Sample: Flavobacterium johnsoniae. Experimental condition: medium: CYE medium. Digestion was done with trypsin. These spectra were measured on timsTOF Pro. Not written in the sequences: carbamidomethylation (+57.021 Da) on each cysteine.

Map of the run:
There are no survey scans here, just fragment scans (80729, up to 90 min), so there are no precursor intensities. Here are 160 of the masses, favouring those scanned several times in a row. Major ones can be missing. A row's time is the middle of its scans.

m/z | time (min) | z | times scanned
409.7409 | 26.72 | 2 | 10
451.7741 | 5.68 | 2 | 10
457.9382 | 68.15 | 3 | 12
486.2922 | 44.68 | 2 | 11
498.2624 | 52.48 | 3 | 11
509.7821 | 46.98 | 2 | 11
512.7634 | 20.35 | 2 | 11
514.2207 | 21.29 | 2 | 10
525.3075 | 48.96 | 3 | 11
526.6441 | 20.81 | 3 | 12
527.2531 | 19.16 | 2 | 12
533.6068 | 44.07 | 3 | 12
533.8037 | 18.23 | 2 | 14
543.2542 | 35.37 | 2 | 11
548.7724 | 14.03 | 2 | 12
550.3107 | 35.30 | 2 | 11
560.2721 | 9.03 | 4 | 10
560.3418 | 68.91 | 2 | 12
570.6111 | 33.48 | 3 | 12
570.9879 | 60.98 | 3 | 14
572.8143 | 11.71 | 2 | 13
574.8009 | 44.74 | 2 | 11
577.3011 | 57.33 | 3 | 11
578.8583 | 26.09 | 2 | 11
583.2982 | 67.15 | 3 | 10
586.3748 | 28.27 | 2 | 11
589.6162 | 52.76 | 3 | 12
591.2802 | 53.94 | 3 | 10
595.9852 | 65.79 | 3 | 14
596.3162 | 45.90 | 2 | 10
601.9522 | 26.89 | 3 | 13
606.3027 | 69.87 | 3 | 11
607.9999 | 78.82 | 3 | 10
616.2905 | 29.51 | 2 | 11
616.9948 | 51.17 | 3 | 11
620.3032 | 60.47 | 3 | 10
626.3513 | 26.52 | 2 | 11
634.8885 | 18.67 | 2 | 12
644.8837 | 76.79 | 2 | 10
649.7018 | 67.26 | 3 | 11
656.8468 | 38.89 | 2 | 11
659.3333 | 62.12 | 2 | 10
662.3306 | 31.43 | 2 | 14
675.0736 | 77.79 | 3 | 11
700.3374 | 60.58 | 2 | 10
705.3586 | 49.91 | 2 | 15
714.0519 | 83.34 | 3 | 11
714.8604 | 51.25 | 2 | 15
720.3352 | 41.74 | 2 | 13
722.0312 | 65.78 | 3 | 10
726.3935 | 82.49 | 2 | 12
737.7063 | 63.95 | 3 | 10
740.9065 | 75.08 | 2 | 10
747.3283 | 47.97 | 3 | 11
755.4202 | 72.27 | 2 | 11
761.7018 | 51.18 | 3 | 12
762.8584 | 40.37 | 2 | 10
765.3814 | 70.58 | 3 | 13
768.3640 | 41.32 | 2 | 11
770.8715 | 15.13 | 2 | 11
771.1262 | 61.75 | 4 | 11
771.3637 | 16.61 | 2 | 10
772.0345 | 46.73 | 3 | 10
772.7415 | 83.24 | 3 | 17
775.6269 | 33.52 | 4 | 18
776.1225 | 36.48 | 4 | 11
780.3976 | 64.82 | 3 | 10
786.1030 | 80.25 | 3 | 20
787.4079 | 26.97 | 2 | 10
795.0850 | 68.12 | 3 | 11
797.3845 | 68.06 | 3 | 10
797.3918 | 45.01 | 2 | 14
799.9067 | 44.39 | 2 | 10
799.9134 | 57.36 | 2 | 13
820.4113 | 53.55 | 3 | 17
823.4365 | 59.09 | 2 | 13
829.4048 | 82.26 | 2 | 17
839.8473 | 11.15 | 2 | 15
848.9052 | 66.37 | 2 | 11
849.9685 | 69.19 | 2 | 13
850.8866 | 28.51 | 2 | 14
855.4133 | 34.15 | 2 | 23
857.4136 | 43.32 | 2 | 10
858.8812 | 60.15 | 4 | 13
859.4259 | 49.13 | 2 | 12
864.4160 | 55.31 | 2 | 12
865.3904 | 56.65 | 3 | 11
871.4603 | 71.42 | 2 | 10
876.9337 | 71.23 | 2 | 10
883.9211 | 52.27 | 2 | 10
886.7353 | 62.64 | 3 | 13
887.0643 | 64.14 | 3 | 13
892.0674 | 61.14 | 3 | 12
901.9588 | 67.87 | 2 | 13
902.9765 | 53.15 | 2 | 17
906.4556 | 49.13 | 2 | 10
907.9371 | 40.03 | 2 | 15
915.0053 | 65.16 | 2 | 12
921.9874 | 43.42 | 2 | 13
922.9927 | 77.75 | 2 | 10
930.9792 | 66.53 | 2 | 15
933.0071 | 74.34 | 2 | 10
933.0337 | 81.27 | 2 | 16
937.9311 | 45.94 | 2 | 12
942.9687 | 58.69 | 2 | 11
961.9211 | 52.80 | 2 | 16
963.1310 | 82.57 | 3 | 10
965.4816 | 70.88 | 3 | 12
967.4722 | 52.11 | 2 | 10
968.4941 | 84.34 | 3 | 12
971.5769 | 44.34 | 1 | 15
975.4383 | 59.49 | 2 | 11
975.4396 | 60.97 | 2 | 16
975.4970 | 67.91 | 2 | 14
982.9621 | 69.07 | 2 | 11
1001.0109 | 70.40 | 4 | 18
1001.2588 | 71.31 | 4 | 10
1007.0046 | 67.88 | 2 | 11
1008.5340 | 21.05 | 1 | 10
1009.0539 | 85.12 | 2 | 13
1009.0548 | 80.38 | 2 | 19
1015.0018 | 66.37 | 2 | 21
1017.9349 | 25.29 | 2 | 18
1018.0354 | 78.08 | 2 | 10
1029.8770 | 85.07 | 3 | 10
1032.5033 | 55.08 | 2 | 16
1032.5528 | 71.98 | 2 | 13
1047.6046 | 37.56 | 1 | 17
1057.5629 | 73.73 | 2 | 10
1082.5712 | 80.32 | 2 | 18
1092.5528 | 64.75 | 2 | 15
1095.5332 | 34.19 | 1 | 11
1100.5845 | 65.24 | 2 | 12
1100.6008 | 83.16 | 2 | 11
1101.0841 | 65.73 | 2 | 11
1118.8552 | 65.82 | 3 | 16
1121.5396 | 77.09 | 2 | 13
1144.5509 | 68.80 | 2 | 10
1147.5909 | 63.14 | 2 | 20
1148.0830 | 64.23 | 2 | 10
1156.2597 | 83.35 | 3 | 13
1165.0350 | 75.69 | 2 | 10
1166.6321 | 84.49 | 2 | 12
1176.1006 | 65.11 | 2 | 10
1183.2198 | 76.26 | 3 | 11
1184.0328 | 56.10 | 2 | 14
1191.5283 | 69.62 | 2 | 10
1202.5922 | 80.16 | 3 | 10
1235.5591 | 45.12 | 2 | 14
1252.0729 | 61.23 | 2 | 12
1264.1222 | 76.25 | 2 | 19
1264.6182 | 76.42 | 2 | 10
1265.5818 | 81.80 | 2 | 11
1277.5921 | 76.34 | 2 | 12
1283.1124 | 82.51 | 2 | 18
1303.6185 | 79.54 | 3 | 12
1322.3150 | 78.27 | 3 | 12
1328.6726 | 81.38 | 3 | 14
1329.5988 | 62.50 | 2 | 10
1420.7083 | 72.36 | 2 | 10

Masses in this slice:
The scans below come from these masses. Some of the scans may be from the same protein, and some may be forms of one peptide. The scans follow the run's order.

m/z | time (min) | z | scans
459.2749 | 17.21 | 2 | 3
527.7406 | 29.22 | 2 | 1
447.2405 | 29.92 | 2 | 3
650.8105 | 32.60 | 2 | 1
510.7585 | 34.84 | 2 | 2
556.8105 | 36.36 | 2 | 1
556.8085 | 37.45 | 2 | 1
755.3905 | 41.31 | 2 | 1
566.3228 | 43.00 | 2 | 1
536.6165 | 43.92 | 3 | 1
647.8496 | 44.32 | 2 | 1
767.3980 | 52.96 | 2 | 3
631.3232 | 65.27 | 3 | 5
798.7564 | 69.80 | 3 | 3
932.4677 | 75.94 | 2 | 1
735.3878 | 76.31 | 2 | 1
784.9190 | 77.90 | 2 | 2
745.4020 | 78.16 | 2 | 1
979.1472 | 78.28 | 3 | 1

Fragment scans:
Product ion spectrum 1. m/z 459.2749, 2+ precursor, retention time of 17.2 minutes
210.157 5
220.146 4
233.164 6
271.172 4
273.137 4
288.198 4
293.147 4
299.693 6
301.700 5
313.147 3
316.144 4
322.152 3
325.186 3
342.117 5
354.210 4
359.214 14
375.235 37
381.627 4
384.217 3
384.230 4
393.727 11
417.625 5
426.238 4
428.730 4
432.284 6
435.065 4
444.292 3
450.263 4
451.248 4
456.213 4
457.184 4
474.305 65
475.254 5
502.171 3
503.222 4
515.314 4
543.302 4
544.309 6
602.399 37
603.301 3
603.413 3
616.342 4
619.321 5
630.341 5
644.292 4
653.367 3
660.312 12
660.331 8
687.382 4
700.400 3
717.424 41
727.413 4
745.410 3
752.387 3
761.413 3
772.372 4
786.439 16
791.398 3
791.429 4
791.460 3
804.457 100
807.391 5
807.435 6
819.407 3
Proposed sequence: ISDKVSLR
Match probability: 0.99
Protein: Uncharacterized protein (Fjoh_0539, A5FMK1)
Fragment assignments: 271.172 y2-NH3 | 288.198 y2 | 301.700 y5++ | 359.214 y6++ | 375.235 y3 | 393.727 y7-H2O++ | 426.238 b4-H2O | 450.263 prec-H2O++ | 474.305 y4 | 602.399 y5 | 630.341 b6 | 700.400 y6-NH3 | 717.424 y6 | 786.439 y7-H2O | 804.457 y7

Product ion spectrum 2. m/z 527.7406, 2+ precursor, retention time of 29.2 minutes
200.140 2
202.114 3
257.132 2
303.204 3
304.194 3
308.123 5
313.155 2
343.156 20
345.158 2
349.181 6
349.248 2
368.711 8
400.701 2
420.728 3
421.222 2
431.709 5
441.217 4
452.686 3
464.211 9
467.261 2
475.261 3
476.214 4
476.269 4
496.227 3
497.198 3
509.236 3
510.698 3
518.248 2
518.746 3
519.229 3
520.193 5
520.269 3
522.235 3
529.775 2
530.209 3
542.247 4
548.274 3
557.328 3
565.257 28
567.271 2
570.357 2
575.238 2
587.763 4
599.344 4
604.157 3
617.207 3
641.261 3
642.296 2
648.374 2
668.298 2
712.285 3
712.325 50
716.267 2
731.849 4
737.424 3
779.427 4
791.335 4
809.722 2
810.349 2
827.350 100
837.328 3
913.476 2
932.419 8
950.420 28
Proposed sequence: NLDFTDSSR
Match probability: 0.99
Protein: Uncharacterized protein (Fjoh_0539, A5FMK1)
Fragment assignments: 200.140 a2 | 343.156 b3 | 349.181 y3 | 464.211 y4 | 519.229 prec-NH3++ | 565.257 y5 | 712.325 y6 | 827.350 y7

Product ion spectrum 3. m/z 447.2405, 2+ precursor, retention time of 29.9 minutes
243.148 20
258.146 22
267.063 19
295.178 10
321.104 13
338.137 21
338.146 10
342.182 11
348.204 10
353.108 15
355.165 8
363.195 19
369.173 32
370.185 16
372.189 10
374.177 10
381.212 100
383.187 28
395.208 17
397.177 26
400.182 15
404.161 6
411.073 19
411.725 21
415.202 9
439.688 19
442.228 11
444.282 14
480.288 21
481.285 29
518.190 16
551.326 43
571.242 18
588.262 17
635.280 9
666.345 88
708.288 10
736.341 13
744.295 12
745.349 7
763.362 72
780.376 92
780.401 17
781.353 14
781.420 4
Proposed sequence: LNDAVSFK
Match probability: 0.99
Protein: Ribosomal RNA small subunit methyltransferase E (SAMN05444388_10264, A0A1M5IEG7)
Fragment assignments: 258.146 internal AVS | 381.212 y3 | 397.177 b4-NH3 | 400.182 internal NDAV | 480.288 y4 | 551.326 y5 | 666.345 y6 | 763.362 y7-NH3 | 780.376 y7

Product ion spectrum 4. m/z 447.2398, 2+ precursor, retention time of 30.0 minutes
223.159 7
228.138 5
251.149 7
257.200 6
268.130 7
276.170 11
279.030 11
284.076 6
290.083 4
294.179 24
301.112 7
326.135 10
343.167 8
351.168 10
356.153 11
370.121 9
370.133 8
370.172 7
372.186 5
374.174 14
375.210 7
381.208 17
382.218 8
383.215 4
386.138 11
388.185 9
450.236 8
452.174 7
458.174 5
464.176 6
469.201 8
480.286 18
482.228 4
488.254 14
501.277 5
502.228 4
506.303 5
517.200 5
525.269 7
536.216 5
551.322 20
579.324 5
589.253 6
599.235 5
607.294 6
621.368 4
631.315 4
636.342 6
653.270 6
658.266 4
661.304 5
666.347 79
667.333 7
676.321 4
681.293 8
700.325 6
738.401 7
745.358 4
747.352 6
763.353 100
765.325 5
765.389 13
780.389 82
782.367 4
The same precursor as scan 3 and at about the same time. Recurring here: that scan's y3, y4, y5, y6 and y7.
Proposed sequence: LNDAVSFK
Match probability: 0.99
Protein: Ribosomal RNA small subunit methyltransferase E (SAMN05444388_10264, A0A1M5IEG7)
Fragment assignments: 228.138 b2 | 276.170 y2-H2O | 294.179 y2 | 326.135 b3-NH3 | 343.167 b3 | 381.208 y3 | 480.286 y4 | 551.322 y5 | 666.347 y6 | 747.352 b7 | 763.353 y7-NH3 | 780.389 y7

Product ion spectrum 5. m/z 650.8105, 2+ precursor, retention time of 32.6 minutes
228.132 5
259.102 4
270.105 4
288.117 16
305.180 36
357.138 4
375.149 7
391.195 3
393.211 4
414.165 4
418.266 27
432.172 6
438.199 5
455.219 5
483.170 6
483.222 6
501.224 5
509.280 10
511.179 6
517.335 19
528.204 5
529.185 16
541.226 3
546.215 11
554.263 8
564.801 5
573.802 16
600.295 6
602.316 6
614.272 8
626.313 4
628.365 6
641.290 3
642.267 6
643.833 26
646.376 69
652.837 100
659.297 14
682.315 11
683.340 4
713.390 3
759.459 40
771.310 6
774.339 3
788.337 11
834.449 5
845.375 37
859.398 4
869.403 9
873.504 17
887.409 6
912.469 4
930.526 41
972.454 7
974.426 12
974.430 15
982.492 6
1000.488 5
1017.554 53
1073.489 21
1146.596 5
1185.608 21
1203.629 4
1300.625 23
Proposed sequence: INVEYQYSER
Match probability: 0.90
Protein: Uncharacterized protein (Fjoh_0539, A5FMK1)
Fragment assignments: 228.132 b2 | 391.195 y3 | 554.263 y4 | 682.315 y5 | 845.375 y6 | 974.426 y7 | 1073.489 y8

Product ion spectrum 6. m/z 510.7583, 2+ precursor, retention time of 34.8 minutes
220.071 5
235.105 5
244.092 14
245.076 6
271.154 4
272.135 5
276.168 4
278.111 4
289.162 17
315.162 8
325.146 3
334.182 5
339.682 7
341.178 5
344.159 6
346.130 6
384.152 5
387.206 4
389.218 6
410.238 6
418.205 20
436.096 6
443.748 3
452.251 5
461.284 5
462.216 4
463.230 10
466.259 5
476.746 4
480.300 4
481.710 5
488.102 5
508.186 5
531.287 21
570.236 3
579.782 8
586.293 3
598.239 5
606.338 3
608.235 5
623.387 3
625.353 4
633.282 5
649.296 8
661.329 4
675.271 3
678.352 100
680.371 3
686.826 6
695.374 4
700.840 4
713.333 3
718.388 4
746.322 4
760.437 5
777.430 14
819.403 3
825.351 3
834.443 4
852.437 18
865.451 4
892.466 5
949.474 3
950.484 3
Proposed sequence: AGDVFLENR
Match probability: 0.99
Protein: Uncharacterized protein (Fjoh_0539, A5FMK1)
Fragment assignments: 244.092 b3 | 272.135 y2-NH3 | 289.162 y2 | 325.146 b4-H2O | 339.682 y5++ | 389.218 y6++ | 418.205 y3 | 531.287 y4 | 661.329 y5-NH3 | 678.352 y5 | 777.430 y6 | 892.466 y7 | 949.474 y8 | 950.484 y8 isotope

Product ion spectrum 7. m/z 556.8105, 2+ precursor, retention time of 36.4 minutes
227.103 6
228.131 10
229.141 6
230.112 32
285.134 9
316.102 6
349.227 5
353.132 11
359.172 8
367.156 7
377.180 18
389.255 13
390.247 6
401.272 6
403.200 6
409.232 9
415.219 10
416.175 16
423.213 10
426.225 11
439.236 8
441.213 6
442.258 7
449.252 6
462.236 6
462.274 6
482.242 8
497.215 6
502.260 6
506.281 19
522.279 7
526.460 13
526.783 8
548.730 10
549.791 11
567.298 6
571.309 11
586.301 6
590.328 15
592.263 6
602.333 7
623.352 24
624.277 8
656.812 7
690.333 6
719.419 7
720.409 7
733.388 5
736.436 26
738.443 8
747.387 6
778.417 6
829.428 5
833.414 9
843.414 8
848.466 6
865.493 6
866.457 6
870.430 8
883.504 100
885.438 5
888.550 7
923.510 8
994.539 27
Proposed sequence: TQFLSFNKK
Match probability: 0.99
Protein: Uncharacterized protein (Fjoh_0539, A5FMK1)
Fragment assignments: 230.112 b2 | 359.172 b3-H2O | 377.180 b3 | 389.255 y3 | 442.258 y7++ | 462.236 internal LSFN | 506.281 y8++ | 623.352 y5 | 719.419 y6-NH3 | 736.436 y6 | 865.493 y7-H2O | 883.504 y7 | 994.539 y8-NH3

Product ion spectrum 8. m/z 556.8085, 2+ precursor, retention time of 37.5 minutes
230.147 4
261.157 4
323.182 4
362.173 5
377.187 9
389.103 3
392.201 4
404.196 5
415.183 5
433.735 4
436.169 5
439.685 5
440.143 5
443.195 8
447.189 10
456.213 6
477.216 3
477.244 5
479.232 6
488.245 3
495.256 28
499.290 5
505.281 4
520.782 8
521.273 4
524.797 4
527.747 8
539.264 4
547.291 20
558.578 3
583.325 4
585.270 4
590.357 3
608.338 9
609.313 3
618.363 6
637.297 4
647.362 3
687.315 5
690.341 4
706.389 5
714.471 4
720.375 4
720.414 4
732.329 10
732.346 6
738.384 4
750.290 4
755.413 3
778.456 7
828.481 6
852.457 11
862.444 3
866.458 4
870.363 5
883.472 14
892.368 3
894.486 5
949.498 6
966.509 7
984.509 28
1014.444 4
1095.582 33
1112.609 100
Proposed sequence: KTQFLSFNK
Match probability: 0.99
Protein: Uncharacterized protein (Fjoh_0539, A5FMK1)
Fragment assignments: 230.147 b2 | 261.157 y2 | 477.244 y4-H2O | 488.245 b4-NH3 | 495.256 y4 | 505.281 b4 | 608.338 y5 | 618.363 b5 | 738.384 y6-NH3 | 755.413 y6 | 852.457 b7 | 866.458 y7-NH3 | 883.472 y7 | 966.509 b8 | 984.509 y8 | 1112.609 prec

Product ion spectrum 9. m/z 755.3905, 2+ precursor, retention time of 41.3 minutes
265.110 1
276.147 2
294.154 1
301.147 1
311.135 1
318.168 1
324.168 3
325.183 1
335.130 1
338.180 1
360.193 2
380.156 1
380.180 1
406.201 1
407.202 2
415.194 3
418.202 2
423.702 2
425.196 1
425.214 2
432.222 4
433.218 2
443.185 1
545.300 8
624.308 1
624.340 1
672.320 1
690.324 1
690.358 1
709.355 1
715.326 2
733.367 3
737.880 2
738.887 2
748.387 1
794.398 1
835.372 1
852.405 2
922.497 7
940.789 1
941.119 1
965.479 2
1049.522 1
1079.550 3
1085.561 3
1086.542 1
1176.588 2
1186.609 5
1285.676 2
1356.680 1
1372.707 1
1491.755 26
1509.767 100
Proposed sequence: HSVTYTYLINNGK
Match probability: 0.99
Protein: Uncharacterized protein (Fjoh_0539, A5FMK1)
Fragment assignments: 301.147 y3-NH3 | 324.168 b3 | 407.202 b4-H2O | 415.194 y4-NH3 | 425.214 b4 | 432.222 y4 | 545.300 y5 | 922.497 y8 | 965.479 b8 | 1085.561 y9 | 1186.609 y10 | 1285.676 y11 | 1372.707 y12 | 1509.767 prec

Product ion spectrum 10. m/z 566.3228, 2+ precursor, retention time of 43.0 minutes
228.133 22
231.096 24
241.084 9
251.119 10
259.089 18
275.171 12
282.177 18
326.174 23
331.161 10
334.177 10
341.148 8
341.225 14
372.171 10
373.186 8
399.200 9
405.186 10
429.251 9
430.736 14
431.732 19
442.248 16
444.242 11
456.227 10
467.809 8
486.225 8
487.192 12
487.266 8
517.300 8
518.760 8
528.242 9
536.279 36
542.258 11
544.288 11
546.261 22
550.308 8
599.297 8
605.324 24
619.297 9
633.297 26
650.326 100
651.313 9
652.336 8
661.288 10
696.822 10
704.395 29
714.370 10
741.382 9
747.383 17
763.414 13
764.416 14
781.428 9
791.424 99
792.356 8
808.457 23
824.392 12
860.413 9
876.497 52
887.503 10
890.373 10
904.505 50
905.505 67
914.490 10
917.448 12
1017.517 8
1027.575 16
Proposed sequence: NLLSVGSQSVK
Match probability: 0.90
Protein: Uncharacterized protein (Fjoh_0539, A5FMK1)
Fragment assignments: 228.133 b2 | 331.161 internal SVGS | 444.242 y4-NH3 | 605.324 y6 | 704.395 y7 | 781.428 b8-H2O | 791.424 y8 | 904.505 y9

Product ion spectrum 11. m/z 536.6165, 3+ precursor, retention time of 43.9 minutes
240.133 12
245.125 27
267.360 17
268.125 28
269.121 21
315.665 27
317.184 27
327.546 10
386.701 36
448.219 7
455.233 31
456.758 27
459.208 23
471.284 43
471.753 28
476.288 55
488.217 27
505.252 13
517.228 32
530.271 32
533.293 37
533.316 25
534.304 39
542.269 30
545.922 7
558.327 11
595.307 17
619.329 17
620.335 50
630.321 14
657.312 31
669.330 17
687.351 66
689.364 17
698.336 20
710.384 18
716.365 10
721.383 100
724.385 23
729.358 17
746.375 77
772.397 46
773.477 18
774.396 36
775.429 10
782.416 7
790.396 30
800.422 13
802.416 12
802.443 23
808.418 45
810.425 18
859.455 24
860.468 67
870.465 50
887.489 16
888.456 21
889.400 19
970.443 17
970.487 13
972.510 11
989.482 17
Proposed sequence: KAAPFDGLSTSGSITR
Match probability: 0.90
Protein: Uncharacterized protein (Fjoh_0539, A5FMK1)
Fragment assignments: 240.133 internal AAP | 315.665 b6++ | 476.288 y4 | 620.335 y6 | 630.321 b6 | 669.330 y13++ | 687.351 b7 | 721.383 y7 | 782.416 b8-H2O | 790.396 y8-H2O | 800.422 b8 | 808.418 y8 | 970.487 b10-H2O

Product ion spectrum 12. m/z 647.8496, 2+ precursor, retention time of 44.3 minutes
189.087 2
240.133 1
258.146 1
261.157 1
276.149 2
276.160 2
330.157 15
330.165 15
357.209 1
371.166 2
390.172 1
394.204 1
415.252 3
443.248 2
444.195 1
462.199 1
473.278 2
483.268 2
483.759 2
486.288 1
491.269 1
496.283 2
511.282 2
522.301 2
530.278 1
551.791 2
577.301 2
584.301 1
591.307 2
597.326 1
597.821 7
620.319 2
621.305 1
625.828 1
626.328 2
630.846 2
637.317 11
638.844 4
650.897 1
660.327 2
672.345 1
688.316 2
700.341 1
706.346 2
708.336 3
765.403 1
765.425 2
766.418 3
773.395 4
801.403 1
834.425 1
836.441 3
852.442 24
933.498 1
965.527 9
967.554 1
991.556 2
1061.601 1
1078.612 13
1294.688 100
Proposed sequence: TDLISKDFVEK
Match probability: 0.99
Protein: Uncharacterized protein (Fjoh_0539, A5FMK1)
Fragment assignments: 189.087 a2 | 258.146 y2-H2O | 330.165 b3 | 357.209 y3-H2O | 415.252 a4 | 443.248 b4 | 483.268 y8++ | 530.278 b5 | 597.326 y10++ | 637.317 y5 | 638.844 prec-H2O++ | 765.403 y6 | 773.395 b7 | 834.425 y7-H2O | 852.442 y7 | 965.527 y8 | 1078.612 y9 | 1294.688 prec

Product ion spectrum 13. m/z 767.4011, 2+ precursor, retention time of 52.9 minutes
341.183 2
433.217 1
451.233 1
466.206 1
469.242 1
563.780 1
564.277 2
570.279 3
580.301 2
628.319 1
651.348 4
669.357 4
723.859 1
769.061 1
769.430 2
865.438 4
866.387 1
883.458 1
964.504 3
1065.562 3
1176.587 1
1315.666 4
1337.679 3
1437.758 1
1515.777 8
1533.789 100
Proposed sequence: not identified

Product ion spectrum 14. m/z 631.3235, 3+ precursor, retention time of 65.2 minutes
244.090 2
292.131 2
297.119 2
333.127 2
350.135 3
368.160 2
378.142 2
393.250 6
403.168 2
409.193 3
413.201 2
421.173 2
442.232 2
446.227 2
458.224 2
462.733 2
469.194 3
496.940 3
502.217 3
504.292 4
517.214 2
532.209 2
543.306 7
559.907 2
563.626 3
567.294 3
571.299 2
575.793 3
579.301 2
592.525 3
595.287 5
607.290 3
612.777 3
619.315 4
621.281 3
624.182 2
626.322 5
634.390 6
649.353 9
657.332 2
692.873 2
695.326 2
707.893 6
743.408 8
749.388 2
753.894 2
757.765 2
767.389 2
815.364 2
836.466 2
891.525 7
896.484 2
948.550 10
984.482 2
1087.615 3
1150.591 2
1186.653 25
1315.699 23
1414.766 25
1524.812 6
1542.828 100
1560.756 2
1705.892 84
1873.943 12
Proposed sequence: GEYGAVETHGGSLLQFVK
Match probability: 0.99
Protein: Cytochrome c oxidase, subunit III (Fjoh_1660, A5FJD2)
Fragment assignments: 292.131 internal YGA | 350.135 b3 | 393.250 y3 | 421.173 internal EYGA | 543.306 y10++ | 634.390 y5 | 649.353 y12-H2O++ | 707.893 y13++ | 743.408 y14++ | 891.525 y8 | 948.550 y9 | 1186.653 y11 | 1315.699 y12 | 1414.766 y13 | 1524.812 y15-H2O | 1542.828 y15 | 1705.892 y16

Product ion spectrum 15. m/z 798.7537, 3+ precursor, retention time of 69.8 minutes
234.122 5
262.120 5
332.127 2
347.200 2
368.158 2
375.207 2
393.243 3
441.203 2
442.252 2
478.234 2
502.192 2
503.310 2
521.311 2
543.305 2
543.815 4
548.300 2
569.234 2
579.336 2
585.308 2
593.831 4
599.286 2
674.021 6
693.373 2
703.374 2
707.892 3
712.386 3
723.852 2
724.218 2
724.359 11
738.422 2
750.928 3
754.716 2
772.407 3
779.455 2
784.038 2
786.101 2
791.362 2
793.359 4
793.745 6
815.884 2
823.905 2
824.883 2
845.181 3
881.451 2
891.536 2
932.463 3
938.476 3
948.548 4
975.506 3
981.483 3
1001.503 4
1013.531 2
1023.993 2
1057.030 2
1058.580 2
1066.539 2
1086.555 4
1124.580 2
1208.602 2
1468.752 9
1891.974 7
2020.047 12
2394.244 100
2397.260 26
Compared with scan 14, the neutral mass is about 502.29 Da heavier. The peaks in common include that scan's y3, y8, y9, y10++ and y13++.
Proposed sequence: NFIKGEYGAVETHGGSLLQFVK
Match probability: 0.99
Protein: Cytochrome c oxidase, subunit III (Fjoh_1660, A5FJD2)
Fragment assignments: 234.122 a2 | 262.120 b2 | 368.158 internal ETH | 375.207 b3 | 393.243 y3 | 478.234 internal KGEY | 521.311 y4 | 543.305 y10++ | 585.308 y11-NH3++ | 593.831 y11++ | 674.021 y19+++ | 707.892 y13++ | 723.852 b13++ | 815.884 b16-NH3++ | 891.536 y8 | 948.548 y9 | 1001.503 b19++ | 1066.539 b20-NH3++ | 1124.580 b21++ | 1208.602 b11 | 1468.752 y14-NH3 | 1891.974 y18 | 2020.047 y19 | 2394.244 prec

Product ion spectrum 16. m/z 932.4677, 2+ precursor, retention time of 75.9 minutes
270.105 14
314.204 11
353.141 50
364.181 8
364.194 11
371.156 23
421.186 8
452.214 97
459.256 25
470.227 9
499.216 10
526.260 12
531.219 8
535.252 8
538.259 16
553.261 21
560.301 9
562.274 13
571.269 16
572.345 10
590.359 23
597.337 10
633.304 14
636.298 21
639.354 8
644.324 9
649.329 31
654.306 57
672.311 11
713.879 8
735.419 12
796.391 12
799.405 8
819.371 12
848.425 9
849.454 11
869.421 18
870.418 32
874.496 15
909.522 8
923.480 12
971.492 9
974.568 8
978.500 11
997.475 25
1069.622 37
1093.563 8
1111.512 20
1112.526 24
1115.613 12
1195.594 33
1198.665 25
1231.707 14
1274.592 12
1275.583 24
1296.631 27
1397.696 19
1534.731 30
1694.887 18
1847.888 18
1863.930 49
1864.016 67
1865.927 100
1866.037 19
Proposed sequence: LLSYLYNQTSFIMDR
Match probability: 0.99
Protein: Uncharacterized protein (Fjoh_0539, A5FMK1)
Fragment assignments: 314.204 b3 | 421.186 y3 | 459.256 b4-H2O | 572.345 b5-H2O | 590.359 b5 | 735.419 b6-H2O | 819.371 y13++ | 849.454 b7-H2O | 869.421 y7 | 923.480 prec-H2O++ | 978.500 b8-NH3 | 997.475 y8 | 1111.512 y9 | 1274.592 y10 | 1863.930 prec

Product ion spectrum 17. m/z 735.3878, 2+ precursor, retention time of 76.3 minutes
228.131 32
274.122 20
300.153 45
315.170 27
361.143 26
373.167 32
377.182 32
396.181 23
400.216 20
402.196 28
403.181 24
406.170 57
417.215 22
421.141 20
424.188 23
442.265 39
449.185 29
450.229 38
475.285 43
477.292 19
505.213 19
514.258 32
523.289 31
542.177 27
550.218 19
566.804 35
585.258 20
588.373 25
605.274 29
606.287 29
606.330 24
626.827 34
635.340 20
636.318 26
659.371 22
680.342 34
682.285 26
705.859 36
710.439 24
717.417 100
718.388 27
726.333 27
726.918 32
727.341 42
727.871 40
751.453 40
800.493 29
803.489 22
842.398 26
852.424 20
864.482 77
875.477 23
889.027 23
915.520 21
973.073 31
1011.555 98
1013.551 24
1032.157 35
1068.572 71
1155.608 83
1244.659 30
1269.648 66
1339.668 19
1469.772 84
Proposed sequence: SINSGFFEILNTK
Match probability: 0.99
Protein: Uncharacterized protein (Fjoh_0539, A5FMK1)
Fragment assignments: 315.170 b3 | 402.196 b4 | 406.170 internal NSGF | 424.188 internal FFE | 442.265 internal ILNT | 475.285 y4 | 588.373 y5 | 606.287 b6 | 635.340 y11++ | 717.417 y6 | 864.482 y7 | 1011.555 y8 | 1068.572 y9 | 1155.608 y10 | 1269.648 y11 | 1469.772 prec

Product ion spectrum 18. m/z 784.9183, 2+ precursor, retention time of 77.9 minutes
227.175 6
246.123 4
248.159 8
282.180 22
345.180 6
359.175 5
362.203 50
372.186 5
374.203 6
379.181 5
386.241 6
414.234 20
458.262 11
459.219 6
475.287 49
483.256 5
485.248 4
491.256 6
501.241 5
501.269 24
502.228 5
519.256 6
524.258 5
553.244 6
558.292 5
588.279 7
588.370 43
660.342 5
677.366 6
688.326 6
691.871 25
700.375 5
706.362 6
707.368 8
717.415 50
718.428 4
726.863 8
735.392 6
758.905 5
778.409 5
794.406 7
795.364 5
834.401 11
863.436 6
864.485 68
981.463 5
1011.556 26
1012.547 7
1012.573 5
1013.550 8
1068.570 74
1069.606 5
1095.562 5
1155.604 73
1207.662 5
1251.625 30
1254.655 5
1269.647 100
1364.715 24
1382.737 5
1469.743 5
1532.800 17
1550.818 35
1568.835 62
Against scan 17, the neutral mass is about 99.06 Da heavier. Recurring here: scan 17's y4, y5, y6, y7, y8, y9, y10 and y11. Moved by the same mass: that scan's b3 to 414.234 (b4 here), b4 to 501.269 (b5 here).
Proposed sequence: VSINSGFFEILNTK
Match probability: 0.99
Protein: Uncharacterized protein (Fjoh_0539, A5FMK1)
Fragment assignments: 227.175 internal IL | 248.159 y2 | 282.180 b3-H2O | 345.180 y3-NH3 | 362.203 y3 | 372.186 internal INSG | 386.241 a4 | 414.234 b4 | 458.262 y4-NH3 | 475.287 y4 | 483.256 b5-H2O | 501.269 b5 | 558.292 b6 | 588.370 y5 | 688.326 b7-NH3 | 691.871 y12++ | 700.375 y6-NH3 | 717.415 y6 | 726.863 y13-NH3++ | 735.392 y13++ | 834.401 b8-H2O | 864.485 y7 | 981.463 b9 | 1011.556 y8 | 1068.570 y9 | 1155.604 y10 | 1251.625 y11-H2O | 1269.647 y11 | 1364.715 y12-H2O | 1382.737 y12 | 1469.743 y13 | 1568.835 prec

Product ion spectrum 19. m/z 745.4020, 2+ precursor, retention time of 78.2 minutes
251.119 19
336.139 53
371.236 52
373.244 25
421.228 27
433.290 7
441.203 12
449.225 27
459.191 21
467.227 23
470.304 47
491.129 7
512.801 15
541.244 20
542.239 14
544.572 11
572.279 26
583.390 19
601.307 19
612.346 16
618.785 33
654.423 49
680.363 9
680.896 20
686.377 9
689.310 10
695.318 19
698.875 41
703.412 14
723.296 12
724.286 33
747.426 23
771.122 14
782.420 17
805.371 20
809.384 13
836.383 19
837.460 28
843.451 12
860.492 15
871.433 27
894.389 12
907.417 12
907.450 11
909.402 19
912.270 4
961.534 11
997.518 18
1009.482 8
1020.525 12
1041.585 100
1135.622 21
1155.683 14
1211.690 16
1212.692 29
Proposed sequence: MFGICNLAIVPVR
Match probability: 0.99
Protein: SH3 domain-containing protein (SAMN05444388_102141, A0A1M6XPC8)
Fragment assignments: 251.119 a2 | 336.139 b3 | 371.236 y3 | 421.228 a4 | 449.225 b4 | 470.304 y4 | 583.390 y5 | 654.423 y6 | 723.296 b6 | 836.383 b7 | 907.417 b8 | 1041.585 y9 | 1211.690 y11

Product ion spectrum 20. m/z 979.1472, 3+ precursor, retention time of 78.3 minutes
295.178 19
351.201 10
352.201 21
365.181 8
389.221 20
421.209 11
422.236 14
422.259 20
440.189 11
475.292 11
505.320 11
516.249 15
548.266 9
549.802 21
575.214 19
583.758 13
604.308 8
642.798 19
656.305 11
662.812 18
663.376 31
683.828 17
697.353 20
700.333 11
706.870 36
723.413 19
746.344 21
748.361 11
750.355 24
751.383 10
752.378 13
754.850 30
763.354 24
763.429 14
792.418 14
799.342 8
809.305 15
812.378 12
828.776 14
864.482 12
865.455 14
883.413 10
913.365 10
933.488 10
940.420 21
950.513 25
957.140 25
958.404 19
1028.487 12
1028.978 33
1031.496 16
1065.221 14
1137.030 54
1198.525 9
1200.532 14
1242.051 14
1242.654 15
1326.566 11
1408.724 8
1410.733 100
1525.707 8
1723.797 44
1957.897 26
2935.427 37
Proposed sequence: SKTTWFMEDAQSLPTYSVAEIQAGFK
Match probability: 0.90
Protein: Cytochrome c oxidase, subunit III (Fjoh_1660, A5FJD2)
Fragment assignments: 351.201 y3 | 421.209 internal YSVA | 422.236 y4 | 604.308 b5 | 663.376 y6 | 697.353 y13-NH3++ | 751.383 b6 | 754.850 b13-NH3++ | 763.354 b13++ | 792.418 y7 | 1028.487 b18-NH3++ | 1137.030 b20++ | 1410.733 y13 | 1525.707 b13 | 1723.797 b15 | 2935.427 prec

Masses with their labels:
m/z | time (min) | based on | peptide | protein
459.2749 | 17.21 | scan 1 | ISDKVSLR | Uncharacterized protein (A5FMK1)
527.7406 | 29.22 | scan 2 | NLDFTDSSR | Uncharacterized protein (A5FMK1)
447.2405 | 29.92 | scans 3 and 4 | LNDAVSFK | Ribosomal RNA small subunit methyltransferase E (A0A1M5IEG7)
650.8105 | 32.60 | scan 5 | INVEYQYSER | Uncharacterized protein (A5FMK1)
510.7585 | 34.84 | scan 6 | AGDVFLENR | Uncharacterized protein (A5FMK1)
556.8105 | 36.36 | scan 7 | TQFLSFNKK | Uncharacterized protein (A5FMK1)
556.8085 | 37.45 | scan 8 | KTQFLSFNK | Uncharacterized protein (A5FMK1)
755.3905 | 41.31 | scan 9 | HSVTYTYLINNGK | Uncharacterized protein (A5FMK1)
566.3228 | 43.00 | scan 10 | NLLSVGSQSVK | Uncharacterized protein (A5FMK1)
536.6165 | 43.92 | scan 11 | KAAPFDGLSTSGSITR | Uncharacterized protein (A5FMK1)
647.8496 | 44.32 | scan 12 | TDLISKDFVEK | Uncharacterized protein (A5FMK1)
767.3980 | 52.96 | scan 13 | unassigned | -
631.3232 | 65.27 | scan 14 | GEYGAVETHGGSLLQFVK | Cytochrome c oxidase, subunit III (A5FJD2)
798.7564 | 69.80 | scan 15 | NFIKGEYGAVETHGGSLLQFVK | Cytochrome c oxidase, subunit III (A5FJD2)
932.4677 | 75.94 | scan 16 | LLSYLYNQTSFIMDR | Uncharacterized protein (A5FMK1)
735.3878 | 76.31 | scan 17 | SINSGFFEILNTK | Uncharacterized protein (A5FMK1)
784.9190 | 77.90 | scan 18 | VSINSGFFEILNTK | Uncharacterized protein (A5FMK1)
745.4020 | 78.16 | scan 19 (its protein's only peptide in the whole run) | MFGICNLAIVPVR | SH3 domain-containing protein (A0A1M6XPC8) (rests on one peptide)
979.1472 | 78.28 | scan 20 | SKTTWFMEDAQSLPTYSVAEIQAGFK | Cytochrome c oxidase, subunit III (A5FJD2)

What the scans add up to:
- Scans 1, 2, 5, 6, 7, 8, 9, 10, 11, 12, 16, 17 and 18: 13 peptides of Uncharacterized protein (Fjoh_0539, A5FMK1). These scans cover residues 43-56, 130-145, 169-176, 214-232, 335-344, 768-776, 892-906, 947-970 and 997-1007 of its 1143 residues.
- Scans 14, 15 and 20: 3 peptides of Cytochrome c oxidase, subunit III (Fjoh_1660, A5FJD2). These scans cover residues 138-159 and 184-209 of its 328 residues.